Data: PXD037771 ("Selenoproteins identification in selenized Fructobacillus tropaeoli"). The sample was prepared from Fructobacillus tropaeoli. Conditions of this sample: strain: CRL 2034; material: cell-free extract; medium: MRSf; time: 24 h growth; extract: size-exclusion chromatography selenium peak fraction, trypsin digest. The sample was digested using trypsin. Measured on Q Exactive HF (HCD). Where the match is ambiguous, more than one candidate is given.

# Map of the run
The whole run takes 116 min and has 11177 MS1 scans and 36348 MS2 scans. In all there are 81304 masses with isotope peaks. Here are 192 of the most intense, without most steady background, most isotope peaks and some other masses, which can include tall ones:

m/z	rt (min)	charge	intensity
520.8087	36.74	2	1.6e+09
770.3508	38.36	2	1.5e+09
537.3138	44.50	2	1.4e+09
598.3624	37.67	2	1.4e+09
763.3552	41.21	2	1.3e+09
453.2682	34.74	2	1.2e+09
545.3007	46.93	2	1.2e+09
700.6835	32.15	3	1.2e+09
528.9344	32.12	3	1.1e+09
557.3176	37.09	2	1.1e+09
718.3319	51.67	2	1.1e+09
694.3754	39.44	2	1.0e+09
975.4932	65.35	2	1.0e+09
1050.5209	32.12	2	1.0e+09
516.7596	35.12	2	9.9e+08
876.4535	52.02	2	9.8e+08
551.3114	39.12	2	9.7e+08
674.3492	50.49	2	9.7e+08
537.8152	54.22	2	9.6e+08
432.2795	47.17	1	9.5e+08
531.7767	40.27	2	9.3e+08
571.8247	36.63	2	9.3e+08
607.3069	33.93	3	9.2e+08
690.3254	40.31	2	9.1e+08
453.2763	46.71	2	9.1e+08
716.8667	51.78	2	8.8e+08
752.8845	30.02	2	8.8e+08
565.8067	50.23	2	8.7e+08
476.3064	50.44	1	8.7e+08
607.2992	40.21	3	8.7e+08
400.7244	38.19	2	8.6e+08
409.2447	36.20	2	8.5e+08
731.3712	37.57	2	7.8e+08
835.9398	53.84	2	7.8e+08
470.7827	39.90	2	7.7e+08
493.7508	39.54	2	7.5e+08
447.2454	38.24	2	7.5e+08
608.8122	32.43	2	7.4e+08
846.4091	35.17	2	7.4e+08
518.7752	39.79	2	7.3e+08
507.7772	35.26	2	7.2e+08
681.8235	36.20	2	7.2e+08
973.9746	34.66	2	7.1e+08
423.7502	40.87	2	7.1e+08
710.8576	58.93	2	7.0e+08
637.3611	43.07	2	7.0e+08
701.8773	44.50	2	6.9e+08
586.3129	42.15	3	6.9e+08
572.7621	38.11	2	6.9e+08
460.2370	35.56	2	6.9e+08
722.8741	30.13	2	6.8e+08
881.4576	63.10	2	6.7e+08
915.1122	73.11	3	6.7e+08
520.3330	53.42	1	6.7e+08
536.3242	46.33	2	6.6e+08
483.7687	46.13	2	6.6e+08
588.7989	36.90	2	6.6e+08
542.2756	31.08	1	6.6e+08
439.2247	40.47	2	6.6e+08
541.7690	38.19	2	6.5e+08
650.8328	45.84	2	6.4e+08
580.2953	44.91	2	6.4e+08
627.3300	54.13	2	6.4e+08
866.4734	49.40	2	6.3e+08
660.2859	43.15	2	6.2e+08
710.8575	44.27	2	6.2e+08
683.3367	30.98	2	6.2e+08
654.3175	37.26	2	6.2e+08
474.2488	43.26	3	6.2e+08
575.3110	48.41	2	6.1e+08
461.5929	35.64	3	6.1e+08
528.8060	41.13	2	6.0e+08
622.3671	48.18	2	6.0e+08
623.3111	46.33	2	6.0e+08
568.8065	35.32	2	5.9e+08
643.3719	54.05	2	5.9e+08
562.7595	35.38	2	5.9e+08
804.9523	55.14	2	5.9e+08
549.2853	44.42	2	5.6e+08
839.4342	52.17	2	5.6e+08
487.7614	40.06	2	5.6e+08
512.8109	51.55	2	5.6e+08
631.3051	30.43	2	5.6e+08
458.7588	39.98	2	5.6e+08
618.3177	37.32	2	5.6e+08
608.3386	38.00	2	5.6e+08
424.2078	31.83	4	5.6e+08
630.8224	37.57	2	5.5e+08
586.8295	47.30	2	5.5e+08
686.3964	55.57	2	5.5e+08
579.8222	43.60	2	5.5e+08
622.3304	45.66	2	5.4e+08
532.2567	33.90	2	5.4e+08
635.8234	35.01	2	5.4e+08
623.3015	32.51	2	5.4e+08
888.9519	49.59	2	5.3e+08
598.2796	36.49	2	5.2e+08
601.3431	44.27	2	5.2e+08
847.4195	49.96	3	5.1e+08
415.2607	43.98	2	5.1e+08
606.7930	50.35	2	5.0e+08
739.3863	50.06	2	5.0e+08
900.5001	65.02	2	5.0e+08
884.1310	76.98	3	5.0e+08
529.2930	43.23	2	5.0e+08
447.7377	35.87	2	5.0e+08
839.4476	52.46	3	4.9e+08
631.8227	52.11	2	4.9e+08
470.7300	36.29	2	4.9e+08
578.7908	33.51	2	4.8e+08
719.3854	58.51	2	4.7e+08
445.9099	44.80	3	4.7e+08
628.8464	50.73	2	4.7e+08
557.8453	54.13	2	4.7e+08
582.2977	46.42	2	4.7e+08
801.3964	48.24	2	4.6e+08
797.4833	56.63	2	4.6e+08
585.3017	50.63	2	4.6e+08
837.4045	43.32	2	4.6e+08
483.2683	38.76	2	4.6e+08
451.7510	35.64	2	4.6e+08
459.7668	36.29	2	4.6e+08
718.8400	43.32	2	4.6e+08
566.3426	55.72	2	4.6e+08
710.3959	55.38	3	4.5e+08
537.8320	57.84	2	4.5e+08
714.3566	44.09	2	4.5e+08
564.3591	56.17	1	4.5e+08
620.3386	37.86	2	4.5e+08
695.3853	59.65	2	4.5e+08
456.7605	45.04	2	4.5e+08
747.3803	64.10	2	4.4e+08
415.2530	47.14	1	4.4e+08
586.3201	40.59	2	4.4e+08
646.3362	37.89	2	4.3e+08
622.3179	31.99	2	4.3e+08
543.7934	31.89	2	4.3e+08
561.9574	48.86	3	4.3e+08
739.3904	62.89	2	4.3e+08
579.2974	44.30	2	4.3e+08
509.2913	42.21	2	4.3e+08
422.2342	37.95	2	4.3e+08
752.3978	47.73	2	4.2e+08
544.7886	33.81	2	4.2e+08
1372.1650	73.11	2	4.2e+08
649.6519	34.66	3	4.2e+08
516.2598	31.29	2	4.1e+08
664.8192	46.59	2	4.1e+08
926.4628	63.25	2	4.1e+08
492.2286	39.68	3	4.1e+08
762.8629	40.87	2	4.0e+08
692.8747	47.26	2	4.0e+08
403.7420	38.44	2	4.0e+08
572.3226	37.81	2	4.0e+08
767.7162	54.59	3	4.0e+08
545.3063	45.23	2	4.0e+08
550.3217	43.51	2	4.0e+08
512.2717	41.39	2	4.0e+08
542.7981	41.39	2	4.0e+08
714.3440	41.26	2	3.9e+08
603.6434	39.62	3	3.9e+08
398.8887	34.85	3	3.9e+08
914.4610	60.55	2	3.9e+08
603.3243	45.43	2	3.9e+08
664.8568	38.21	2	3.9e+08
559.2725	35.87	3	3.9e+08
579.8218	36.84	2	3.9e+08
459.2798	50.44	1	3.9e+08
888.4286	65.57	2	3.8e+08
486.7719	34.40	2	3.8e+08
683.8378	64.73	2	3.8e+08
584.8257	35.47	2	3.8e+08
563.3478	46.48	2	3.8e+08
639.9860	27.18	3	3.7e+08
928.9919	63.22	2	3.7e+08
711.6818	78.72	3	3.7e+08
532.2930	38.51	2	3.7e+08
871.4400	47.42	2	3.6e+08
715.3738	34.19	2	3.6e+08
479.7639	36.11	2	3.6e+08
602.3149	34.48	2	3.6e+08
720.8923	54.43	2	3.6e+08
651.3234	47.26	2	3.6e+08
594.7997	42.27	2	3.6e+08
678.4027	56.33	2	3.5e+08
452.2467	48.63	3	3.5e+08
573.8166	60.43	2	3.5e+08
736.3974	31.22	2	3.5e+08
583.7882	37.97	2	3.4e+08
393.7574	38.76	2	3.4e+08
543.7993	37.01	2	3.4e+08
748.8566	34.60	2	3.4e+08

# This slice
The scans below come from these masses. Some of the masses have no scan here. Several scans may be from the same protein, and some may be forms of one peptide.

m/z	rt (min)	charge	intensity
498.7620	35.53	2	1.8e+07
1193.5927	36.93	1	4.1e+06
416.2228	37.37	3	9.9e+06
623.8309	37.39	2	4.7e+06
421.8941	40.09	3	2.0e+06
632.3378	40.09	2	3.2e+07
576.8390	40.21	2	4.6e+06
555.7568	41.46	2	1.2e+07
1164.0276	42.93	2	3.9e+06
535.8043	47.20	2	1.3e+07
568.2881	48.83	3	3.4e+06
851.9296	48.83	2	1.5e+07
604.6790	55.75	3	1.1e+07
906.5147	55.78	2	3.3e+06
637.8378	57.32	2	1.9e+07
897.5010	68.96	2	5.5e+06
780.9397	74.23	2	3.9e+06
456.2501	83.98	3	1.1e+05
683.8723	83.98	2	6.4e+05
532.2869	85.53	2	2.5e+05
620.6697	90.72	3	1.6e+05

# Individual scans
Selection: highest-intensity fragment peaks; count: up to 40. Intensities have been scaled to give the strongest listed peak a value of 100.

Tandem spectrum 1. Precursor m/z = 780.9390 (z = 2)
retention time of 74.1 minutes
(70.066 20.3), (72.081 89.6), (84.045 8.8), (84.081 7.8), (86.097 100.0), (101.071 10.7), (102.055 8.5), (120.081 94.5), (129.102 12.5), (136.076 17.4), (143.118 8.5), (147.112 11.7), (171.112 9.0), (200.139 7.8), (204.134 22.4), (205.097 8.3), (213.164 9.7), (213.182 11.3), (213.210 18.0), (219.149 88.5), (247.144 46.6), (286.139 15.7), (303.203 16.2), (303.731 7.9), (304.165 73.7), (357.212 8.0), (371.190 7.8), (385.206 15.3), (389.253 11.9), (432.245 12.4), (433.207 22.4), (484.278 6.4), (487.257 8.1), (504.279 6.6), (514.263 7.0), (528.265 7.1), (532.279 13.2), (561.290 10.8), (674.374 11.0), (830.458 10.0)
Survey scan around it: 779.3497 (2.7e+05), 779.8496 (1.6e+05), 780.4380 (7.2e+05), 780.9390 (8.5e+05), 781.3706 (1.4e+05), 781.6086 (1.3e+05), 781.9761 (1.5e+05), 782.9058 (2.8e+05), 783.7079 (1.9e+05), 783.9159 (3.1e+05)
Likeliest peptide: VFGLDVVGVIEEVGK selected as M+1
Probability correct: 99%
Close rivals: none
Ion assignments:
72.081  imm. V
84.045  imm. E-H2O
84.081  imm. K-NH3
86.097  imm. L/I
102.055  imm. E
120.081  imm. F
129.102  y1-H2O
143.118  GL-CO internal
147.112  y1
171.112  GL internal
204.134  y2
205.097  FG internal
219.149  a2
247.144  b2
286.139  GLD internal
303.203  y3
304.165  b3
371.190  DVVG internal
385.206  GLDV internal
432.245  y4
433.207  FGLD internal
504.279  a5
514.263  b5-H2O
532.279  b5
561.290  y5
674.374  y6
830.458  y8

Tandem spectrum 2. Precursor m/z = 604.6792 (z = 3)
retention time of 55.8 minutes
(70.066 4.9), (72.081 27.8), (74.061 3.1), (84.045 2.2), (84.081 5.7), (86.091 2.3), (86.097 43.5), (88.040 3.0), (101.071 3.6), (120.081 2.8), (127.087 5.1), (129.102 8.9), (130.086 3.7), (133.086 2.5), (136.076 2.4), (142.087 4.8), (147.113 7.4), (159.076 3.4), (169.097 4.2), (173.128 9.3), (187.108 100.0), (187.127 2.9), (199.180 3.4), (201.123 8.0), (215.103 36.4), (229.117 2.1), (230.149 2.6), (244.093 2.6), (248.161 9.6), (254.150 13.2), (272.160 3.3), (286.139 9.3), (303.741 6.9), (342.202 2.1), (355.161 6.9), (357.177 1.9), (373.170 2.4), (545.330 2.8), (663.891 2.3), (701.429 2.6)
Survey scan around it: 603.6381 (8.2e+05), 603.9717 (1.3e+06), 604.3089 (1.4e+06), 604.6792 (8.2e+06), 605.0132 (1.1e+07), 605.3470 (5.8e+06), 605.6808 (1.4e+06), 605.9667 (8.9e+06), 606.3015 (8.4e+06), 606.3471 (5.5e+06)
Likeliest peptide: DVASLLDQGVIRPTVTK
Probability correct: 99%
Close rivals: none
Ion assignments:
70.066  imm. P
72.081  imm. V
74.061  y1^2+
84.045  imm. Q-NH3
84.081  imm. K-NH3
86.097  imm. L/I
88.040  a1
101.071  imm. Q
129.102  y1-H2O
130.086  y1-NH3
147.113  y1
159.076  AS internal
173.128  SL-CO internal
187.108  a2
201.123  SL internal
215.103  b2
229.117  LD internal
230.149  y2-H2O
244.093  DQ internal
248.161  y2
254.150  ASL-H2O internal
272.160  ASL internal
286.139  b3
342.202  LLD internal
355.161  b4-H2O
357.177  LDQ internal
373.170  b4
545.330  y5
663.891  y12^2+
701.429  y6

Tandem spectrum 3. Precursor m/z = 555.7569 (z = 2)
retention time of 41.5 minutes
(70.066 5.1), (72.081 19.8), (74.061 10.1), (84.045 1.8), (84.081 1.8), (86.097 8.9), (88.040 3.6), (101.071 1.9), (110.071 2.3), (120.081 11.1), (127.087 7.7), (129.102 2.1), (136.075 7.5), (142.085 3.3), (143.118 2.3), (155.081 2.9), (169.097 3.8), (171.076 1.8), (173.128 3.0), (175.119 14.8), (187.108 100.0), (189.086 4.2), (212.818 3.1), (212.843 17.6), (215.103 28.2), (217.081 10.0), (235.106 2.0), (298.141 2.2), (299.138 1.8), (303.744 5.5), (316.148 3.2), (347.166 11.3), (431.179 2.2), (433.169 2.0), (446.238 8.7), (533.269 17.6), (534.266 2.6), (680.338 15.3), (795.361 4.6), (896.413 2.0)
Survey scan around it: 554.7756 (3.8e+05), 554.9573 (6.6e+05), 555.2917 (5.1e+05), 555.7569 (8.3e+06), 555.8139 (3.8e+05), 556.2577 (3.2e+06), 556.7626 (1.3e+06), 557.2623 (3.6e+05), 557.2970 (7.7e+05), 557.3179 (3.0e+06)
Likeliest peptide: DVTDFSVGDR
Probability correct: 99%
Close rivals: none
Ion assignments:
72.081  imm. V
74.061  imm. T
88.040  a1
120.081  imm. F
175.119  y1
187.108  a2
189.086  TD-CO internal
215.103  b2
217.081  TD internal
235.106  FS internal
298.141  b3-H2O
316.148  b3
347.166  y3
431.179  b4
446.238  y4
533.269  y5
680.338  y6
795.361  y7
896.413  y8

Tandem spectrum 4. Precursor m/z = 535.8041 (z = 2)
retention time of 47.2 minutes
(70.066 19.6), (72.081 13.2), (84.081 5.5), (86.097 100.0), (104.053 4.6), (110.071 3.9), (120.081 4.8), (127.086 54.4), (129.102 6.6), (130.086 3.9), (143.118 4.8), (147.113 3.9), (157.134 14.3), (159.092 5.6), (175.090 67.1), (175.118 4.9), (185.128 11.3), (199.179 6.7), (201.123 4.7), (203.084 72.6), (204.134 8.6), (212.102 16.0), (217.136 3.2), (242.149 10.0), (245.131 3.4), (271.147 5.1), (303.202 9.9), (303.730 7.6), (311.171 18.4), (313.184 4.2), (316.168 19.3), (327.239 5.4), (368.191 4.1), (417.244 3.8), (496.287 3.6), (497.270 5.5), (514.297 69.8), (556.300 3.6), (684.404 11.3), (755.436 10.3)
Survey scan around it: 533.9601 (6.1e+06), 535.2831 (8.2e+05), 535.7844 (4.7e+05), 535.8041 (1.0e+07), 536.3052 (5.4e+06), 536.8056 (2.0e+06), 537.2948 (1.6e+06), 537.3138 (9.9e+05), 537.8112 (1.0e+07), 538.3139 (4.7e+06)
Likeliest peptide: AMLAGIPNVGK
Probability correct: 99%
Close rivals: none
Ion assignments:
70.066  imm. P
72.081  imm. V
84.081  imm. K-NH3
86.097  imm. L/I
104.053  imm. M
129.102  y1-H2O
130.086  y1-NH3
147.113  y1
157.134  LA-CO internal
175.090  a2
185.128  LA internal
203.084  b2
204.134  y2
212.102  PN internal
217.136  ML-CO internal
242.149  LAG internal
245.131  ML internal
303.202  y3
311.171  PNV internal
316.168  b3
368.191  PNVG internal
417.244  y4
497.270  y5-NH3
514.297  y5
684.404  y7
755.436  y8

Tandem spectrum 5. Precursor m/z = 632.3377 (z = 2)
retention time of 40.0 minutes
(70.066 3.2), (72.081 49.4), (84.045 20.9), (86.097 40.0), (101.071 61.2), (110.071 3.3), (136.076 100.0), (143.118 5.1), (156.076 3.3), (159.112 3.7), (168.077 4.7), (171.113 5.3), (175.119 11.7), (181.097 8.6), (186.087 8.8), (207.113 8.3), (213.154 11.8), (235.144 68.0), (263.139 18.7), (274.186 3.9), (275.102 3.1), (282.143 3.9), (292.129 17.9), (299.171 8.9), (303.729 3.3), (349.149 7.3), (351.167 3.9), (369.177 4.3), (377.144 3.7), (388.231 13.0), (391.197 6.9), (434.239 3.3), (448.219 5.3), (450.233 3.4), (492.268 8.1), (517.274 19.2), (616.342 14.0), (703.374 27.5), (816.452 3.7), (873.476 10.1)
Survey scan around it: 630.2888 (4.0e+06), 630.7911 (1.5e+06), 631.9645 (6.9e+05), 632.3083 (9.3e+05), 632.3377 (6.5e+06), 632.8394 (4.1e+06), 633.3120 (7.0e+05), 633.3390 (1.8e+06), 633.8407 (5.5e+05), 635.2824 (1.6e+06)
Likeliest peptide: VYQGLSVENVR
Probability correct: 99%
Close rivals: none
Ion assignments:
72.081  imm. V
84.045  imm. E-H2O
86.097  imm. L/I
101.071  imm. Q
136.076  imm. Y
143.118  GL-CO internal
171.113  GL internal
175.119  y1
186.087  QG internal
235.144  a2
263.139  b2
274.186  y2
292.129  YQ internal
299.171  QGL internal
349.149  YQG internal
388.231  y3
391.197  b3
448.219  b4
492.268  y9-H2O^2+
517.274  y4
616.342  y5
703.374  y6
816.452  y7
873.476  y8

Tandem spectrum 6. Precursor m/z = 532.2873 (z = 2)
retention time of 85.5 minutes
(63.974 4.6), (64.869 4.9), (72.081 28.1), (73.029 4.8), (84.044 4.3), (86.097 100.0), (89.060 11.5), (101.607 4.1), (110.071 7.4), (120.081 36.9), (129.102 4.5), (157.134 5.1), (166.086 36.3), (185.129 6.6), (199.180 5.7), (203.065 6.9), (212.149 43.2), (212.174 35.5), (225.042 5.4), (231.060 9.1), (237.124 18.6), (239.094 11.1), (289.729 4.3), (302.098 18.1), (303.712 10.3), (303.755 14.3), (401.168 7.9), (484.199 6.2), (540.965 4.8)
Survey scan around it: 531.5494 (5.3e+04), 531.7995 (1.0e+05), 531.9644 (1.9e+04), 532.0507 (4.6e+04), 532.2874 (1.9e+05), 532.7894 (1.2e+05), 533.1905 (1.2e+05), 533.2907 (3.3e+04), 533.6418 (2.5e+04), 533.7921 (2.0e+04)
Likeliest peptide: DDAVLSLIAF
Probability correct: 99%
Close rivals: none
Ion assignments:
72.081  imm. V
86.097  imm. L/I
120.081  imm. F
157.134  IA-CO internal
166.086  y1
185.129  IA internal
203.065  a2
231.060  b2
237.124  y2
302.098  b3
401.168  b4

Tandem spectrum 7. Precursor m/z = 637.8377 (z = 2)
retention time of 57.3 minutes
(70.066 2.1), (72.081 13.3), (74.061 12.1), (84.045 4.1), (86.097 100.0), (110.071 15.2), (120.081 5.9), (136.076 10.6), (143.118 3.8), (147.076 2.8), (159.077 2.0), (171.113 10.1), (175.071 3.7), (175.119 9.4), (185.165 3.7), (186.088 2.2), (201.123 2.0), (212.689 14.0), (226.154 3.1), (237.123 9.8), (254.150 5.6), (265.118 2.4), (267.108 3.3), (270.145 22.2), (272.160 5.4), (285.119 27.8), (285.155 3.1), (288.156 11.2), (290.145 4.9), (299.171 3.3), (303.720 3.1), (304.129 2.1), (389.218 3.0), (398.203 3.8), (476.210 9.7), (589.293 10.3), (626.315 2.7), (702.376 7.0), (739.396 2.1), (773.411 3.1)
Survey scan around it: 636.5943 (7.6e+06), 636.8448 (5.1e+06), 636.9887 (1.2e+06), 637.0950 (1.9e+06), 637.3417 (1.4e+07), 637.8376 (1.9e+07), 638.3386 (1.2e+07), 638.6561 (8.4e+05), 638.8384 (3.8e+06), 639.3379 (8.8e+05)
Likeliest peptide: LGTYTLDLIHE
Probability correct: 99%
Close rivals: none
Ion assignments:
74.061  imm. T
84.045  imm. E-H2O
86.097  imm. L/I
110.071  imm. H
136.076  imm. Y
143.118  a2
159.077  GT internal
171.113  b2
237.123  TY-CO internal
254.150  b3-H2O
265.118  TY internal
267.108  y2-H2O
272.160  b3
285.119  y2
398.203  y3
626.315  y5
739.396  y6

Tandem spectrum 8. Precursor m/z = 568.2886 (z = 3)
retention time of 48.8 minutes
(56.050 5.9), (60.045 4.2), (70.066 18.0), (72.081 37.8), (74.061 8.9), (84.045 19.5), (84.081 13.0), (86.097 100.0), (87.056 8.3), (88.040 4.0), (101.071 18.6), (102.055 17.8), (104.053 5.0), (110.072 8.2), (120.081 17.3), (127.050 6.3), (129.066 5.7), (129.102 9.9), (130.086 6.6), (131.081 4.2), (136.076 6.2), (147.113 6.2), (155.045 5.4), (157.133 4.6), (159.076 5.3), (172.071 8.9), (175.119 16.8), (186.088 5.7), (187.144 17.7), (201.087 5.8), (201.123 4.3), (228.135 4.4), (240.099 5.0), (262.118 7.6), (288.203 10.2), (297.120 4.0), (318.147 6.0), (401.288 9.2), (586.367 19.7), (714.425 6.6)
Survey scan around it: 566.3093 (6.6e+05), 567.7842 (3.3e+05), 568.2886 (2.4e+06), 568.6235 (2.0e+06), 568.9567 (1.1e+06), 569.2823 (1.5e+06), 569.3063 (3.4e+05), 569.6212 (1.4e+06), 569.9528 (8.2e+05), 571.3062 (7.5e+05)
Likeliest peptide: GNENFNLAEQGQILR
Probability correct: 90%
Close rivals: none
Ion assignments:
84.045  imm. E-H2O
86.097  imm. L/I
87.056  imm. N
101.071  imm. Q
102.055  imm. E
120.081  imm. F
155.045  b2-NH3
172.071  b2
175.119  y1
186.088  QG internal
201.087  AE internal
228.135  NL internal
262.118  NF internal
288.203  y2
401.288  y3
586.367  y5
714.425  y6

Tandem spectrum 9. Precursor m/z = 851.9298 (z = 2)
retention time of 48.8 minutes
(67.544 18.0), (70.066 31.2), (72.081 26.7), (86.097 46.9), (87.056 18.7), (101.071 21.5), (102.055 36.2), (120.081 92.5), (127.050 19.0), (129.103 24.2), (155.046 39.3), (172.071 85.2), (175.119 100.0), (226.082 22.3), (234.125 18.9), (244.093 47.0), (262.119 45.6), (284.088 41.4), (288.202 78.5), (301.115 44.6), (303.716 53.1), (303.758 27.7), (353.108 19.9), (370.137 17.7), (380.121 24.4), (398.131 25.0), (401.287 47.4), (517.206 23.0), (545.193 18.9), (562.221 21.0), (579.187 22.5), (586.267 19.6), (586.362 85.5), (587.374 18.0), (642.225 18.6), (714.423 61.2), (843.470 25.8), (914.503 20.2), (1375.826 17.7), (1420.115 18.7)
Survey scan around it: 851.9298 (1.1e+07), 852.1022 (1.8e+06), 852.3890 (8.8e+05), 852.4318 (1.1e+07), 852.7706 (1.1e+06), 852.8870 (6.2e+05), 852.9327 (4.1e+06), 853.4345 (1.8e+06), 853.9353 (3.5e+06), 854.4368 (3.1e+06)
The same neutral mass as scan 8, in a different charge state and at about the same time. Shared peaks include that scan's b2, y1, y2, y3, y5 and y6.
Likeliest peptide: GNENFNLAEQGQILR
Probability correct: 99%
Close rivals: none
Ion assignments:
86.097  imm. L/I
87.056  imm. N
101.071  imm. Q
102.055  imm. E
120.081  imm. F
155.046  b2-NH3
172.071  b2
175.119  y1
226.082  NE-H2O internal
234.125  NF-CO internal
244.093  NE internal
262.119  NF internal
284.088  b3-NH3
288.202  y2
301.115  b3
398.131  b4-NH3
401.287  y3
545.193  b5-NH3
562.221  b5
586.362  y5
714.423  y6
843.470  y7
914.503  y8

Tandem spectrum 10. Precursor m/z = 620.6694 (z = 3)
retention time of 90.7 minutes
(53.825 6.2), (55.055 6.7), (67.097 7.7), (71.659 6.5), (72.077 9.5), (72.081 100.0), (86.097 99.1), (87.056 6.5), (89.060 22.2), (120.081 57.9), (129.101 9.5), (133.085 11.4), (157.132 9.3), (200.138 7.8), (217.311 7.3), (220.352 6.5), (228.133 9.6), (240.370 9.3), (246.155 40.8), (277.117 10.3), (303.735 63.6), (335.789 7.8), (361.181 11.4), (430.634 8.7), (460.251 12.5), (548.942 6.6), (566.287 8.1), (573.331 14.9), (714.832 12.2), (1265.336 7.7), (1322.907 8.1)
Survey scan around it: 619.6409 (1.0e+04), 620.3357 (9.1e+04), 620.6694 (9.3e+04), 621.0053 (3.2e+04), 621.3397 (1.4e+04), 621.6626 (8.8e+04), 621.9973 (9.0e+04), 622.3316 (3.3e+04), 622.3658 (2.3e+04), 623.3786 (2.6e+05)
Likeliest peptide: ENLNLVDIVFELVDAR selected as M+1
Probability correct: 85%
Close rivals: none
Ion assignments:
72.081  imm. V
86.097  imm. L/I
87.056  imm. N
120.081  imm. F
200.138  NL-CO internal
228.133  NL internal
246.155  y2
277.117  FE internal
361.181  y3
460.251  y4
566.287  b5-H2O
573.331  y5

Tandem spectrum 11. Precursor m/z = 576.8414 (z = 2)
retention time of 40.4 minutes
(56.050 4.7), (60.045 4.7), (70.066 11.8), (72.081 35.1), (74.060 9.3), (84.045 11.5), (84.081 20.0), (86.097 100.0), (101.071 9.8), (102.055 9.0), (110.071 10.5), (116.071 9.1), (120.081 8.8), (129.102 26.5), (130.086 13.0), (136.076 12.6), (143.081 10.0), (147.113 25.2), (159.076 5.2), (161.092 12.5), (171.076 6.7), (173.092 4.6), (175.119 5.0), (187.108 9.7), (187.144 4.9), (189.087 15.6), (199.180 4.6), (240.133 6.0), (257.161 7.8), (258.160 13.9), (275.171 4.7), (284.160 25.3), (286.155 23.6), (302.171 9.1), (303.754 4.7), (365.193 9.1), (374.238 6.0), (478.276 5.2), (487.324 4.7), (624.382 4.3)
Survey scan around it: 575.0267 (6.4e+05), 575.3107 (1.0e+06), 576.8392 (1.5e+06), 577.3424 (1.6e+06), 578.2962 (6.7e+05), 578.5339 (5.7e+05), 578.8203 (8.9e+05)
Likeliest peptide: STLLNHLVQK
Probability correct: 99%
Close rivals: none
Ion assignments:
60.045  a1
72.081  imm. V
74.060  imm. T
84.045  imm. Q-NH3
84.081  imm. K-NH3
86.097  imm. L/I
101.071  imm. Q
110.071  imm. H
129.102  y1-H2O
130.086  y1-NH3
147.113  y1
161.092  a2
171.076  b2-H2O
189.087  b2
257.161  y2-H2O
275.171  y2
284.160  b3-H2O
302.171  b3
365.193  LNH internal
374.238  y3
478.276  LLNH internal
487.324  y4
624.382  y5

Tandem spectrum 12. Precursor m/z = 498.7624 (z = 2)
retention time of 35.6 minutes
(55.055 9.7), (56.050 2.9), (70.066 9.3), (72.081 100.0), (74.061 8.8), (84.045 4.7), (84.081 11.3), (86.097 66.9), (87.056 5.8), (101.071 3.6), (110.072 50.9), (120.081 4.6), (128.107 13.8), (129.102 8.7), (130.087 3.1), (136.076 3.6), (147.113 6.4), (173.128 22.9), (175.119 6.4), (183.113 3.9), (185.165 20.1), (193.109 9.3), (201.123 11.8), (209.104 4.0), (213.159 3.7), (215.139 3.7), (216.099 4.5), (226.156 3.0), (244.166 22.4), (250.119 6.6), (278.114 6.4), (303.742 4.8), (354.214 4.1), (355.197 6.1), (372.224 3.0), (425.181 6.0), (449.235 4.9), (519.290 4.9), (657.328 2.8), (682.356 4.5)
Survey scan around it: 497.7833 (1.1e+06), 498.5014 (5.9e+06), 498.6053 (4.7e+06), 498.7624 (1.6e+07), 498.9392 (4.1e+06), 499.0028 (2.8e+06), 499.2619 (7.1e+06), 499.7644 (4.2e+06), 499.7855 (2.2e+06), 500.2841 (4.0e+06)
Likeliest peptide: VTNYFQPK
Probability correct: 99%
Close rivals: none
Ion assignments:
70.066  imm. P
72.081  imm. V
74.061  imm. T
84.045  imm. Q-NH3
84.081  imm. K-NH3
87.056  imm. N
101.071  imm. Q
120.081  imm. F
129.102  y1-H2O
130.087  y1-NH3
136.076  imm. Y
147.113  y1
173.128  a2
183.113  b2-H2O
201.123  b2
216.099  TN internal
226.156  y2-H2O
244.166  y2
250.119  NY-CO internal
278.114  NY internal
354.214  y3-H2O
355.197  y3-NH3
372.224  y3
425.181  NYF internal
519.290  y4
682.356  y5

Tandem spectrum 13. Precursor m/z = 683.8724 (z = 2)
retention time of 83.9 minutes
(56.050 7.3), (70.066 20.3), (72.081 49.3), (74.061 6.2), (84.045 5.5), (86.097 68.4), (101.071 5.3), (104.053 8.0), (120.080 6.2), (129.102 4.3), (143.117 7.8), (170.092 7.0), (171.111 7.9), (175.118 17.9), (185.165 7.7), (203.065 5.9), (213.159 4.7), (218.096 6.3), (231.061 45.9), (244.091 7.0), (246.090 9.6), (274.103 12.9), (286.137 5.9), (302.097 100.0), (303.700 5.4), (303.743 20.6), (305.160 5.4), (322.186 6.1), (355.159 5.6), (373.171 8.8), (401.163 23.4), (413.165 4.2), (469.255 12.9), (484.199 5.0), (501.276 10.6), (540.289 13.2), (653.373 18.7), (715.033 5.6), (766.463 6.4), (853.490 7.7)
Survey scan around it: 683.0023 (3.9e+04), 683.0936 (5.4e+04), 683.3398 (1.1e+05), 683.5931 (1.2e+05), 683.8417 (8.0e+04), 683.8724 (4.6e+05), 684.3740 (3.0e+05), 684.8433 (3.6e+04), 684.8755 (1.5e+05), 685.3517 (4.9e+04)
Relative to scan 6, the neutral mass is about 303.17 Da heavier. Shared peaks include scan 6's b2, b3 and b4. Moved by the same mass: that scan's y1 to 469.255 (y3 here), y2 to 540.289 (y4 here).
Likeliest peptide: DDAVLSLIAFFR
Probability correct: 99%
Close rivals: none
Ion assignments:
72.081  imm. V
86.097  imm. L/I
120.080  imm. F
143.117  AV-CO internal
171.111  AV internal
175.118  y1
185.165  VL-CO internal
203.065  a2
213.159  VL internal
231.061  b2
274.103  a3
286.137  DAV internal
302.097  b3
305.160  y2-NH3
322.186  y2
373.171  a4
401.163  b4
469.255  y3
540.289  y4
653.373  y5
766.463  y6
853.490  y7

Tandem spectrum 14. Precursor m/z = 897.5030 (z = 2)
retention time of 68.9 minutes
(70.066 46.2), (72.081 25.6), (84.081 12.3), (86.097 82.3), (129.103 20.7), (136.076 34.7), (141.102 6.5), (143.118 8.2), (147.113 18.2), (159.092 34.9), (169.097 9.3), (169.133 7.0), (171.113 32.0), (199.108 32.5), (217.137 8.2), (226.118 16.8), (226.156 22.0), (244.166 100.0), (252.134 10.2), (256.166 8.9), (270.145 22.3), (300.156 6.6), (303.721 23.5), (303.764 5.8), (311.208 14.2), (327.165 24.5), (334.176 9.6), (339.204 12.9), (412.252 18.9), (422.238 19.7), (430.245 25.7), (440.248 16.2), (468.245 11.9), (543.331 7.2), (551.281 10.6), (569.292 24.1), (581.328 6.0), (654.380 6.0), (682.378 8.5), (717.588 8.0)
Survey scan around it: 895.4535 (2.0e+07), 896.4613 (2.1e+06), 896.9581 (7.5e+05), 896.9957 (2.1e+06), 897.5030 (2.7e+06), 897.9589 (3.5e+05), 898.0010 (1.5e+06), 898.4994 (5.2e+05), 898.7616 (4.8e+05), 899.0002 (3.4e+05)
Likeliest peptide: TPAGLEILDSPGVLWPK selected as M+1
Probability correct: 90%
Close rivals: none
Ion assignments:
70.066  imm. P
72.081  imm. V
84.081  imm. K-NH3
86.097  imm. L/I
129.103  y1-H2O
141.102  PA-CO internal
147.113  y1
159.092  imm. W
169.097  PA internal
171.113  a2
199.108  b2
226.118  PAG internal
226.156  y2-H2O
244.166  y2
252.134  b3-H2O
270.145  b3
300.156  GLE internal
327.165  b4
339.204  PAGL internal
412.252  a5
422.238  b5-H2O
430.245  y3
440.248  b5
468.245  PAGLE internal
543.331  y4
551.281  b6-H2O
569.292  b6
581.328  PAGLEI internal
654.380  a7
682.378  b7

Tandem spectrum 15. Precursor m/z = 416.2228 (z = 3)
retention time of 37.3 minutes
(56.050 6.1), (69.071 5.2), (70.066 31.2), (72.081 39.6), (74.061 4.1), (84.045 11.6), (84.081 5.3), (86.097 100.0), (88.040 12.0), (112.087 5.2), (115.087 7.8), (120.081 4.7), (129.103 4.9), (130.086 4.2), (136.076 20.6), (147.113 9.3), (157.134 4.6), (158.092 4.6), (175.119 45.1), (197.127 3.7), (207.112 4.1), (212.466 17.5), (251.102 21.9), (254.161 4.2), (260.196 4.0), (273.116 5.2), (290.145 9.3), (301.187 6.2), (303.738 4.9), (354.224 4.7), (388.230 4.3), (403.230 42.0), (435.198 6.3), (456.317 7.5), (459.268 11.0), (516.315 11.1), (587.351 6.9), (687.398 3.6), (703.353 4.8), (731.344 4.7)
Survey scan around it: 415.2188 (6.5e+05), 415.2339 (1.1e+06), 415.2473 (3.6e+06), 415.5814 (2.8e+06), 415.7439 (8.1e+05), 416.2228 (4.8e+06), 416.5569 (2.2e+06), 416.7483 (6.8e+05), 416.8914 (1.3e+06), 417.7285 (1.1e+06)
Likeliest peptide: DYRPQAIIDR
Probability correct: 99%
Close rivals: none
Ion assignments:
70.066  imm. P
84.045  imm. Q-NH3
86.097  imm. L/I
88.040  a1
112.087  imm. R-NH3
136.076  imm. Y
158.092  y1-NH3
175.119  y1
251.102  a2
254.161  RP internal
273.116  y2-NH3
290.145  y2
403.230  y3
435.198  b3
516.315  y4
587.351  y5
703.353  a6
731.344  b6

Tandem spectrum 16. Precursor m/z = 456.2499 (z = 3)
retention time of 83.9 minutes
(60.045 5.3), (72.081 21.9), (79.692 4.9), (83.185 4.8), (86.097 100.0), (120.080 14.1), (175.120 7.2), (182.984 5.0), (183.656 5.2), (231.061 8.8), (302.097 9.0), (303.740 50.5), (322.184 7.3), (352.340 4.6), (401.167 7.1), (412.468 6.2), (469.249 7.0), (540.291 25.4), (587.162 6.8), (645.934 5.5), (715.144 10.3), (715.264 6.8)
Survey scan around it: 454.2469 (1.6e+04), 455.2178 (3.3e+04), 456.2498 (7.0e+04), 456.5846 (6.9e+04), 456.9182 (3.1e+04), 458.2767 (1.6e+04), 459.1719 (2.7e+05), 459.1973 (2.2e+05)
Same neutral mass as scan 13, in a different charge state and at about the same time. Recurring here: that scan's b2, b3, b4, y1, y2, y3 and y4.
Likeliest peptide: DDAVLSLIAFFR
Probability correct: 99%
Close rivals: none
Ion assignments:
60.045  imm. S
72.081  imm. V
86.097  imm. L/I
120.080  imm. F
175.120  y1
231.061  b2
302.097  b3
322.184  y2
401.167  b4
469.249  y3
540.291  y4

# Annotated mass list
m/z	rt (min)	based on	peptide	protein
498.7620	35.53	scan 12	VTNYFQPK	Zinc-type alcohol dehydrogenase-like protein (A0ABM9MSJ7)
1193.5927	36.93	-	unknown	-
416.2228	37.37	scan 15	DYRPQAIIDR	Ribosome biogenesis GTPase A (A0ABN9YPY2)
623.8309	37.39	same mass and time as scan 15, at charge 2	DYRPQAIIDR	Ribosome biogenesis GTPase A (A0ABN9YPY2)
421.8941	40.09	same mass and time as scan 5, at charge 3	VYQGLSVENVR	Zinc-type alcohol dehydrogenase-like protein (A0ABM9MSJ7)
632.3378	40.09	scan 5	VYQGLSVENVR	Zinc-type alcohol dehydrogenase-like protein (A0ABM9MSJ7)
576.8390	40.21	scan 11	STLLNHLVQK	Ribosome biogenesis GTPase A (A0ABN9YPY2)
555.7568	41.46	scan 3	DVTDFSVGDR	Zinc-type alcohol dehydrogenase-like protein (A0ABM9MSJ7)
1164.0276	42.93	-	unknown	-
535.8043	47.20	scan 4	AMLAGIPNVGK	Ribosome biogenesis GTPase A (A0ABN9YPY2)
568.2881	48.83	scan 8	GNENFNLAEQGQILR	Zinc-type alcohol dehydrogenase-like protein (A0ABM9MSJ7)
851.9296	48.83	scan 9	GNENFNLAEQGQILR	Zinc-type alcohol dehydrogenase-like protein (A0ABM9MSJ7)
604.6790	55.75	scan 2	DVASLLDQGVIRPTVTK	Zinc-type alcohol dehydrogenase-like protein (A0ABM9MSJ7)
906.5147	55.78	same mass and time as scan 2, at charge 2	DVASLLDQGVIRPTVTK	Zinc-type alcohol dehydrogenase-like protein (A0ABM9MSJ7)
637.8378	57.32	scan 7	LGTYTLDLIHE	Ribosome biogenesis GTPase A (A0ABN9YPY2)
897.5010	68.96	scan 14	TPAGLEILDSPGVLWPK selected as M+1	Ribosome biogenesis GTPase A (A0ABN9YPY2)
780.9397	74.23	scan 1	VFGLDVVGVIEEVGK selected as M+1	Zinc-type alcohol dehydrogenase-like protein (A0ABM9MSJ7)
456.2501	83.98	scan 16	DDAVLSLIAFFR	Ribosome biogenesis GTPase A (A0ABN9YPY2)
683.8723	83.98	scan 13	DDAVLSLIAFFR	Ribosome biogenesis GTPase A (A0ABN9YPY2)
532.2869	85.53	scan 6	DDAVLSLIAF	Ribosome biogenesis GTPase A (A0ABN9YPY2)
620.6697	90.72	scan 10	ENLNLVDIVFELVDAR selected as M+1	Ribosome biogenesis GTPase A (A0ABN9YPY2)

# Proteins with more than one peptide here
- Scans 1, 2, 3, 5, 8, 9 and 12: 6 peptides of Zinc-type alcohol dehydrogenase-like protein (R53137_KAKDMLNK_00629, A0ABM9MSJ7). These scans cover residues 10-17, 78-102 and 291-333 of its 382 residues.
- Scans 4, 6, 7, 10, 11, 13, 14, 15 and 16: 8 peptides of Ribosome biogenesis GTPase A (R53137_KAKDMLNK_00655, A0ABN9YPY2). These scans cover residues 21-36, 125-145, 165-181, 205-226 and 272-282 of its 282 residues.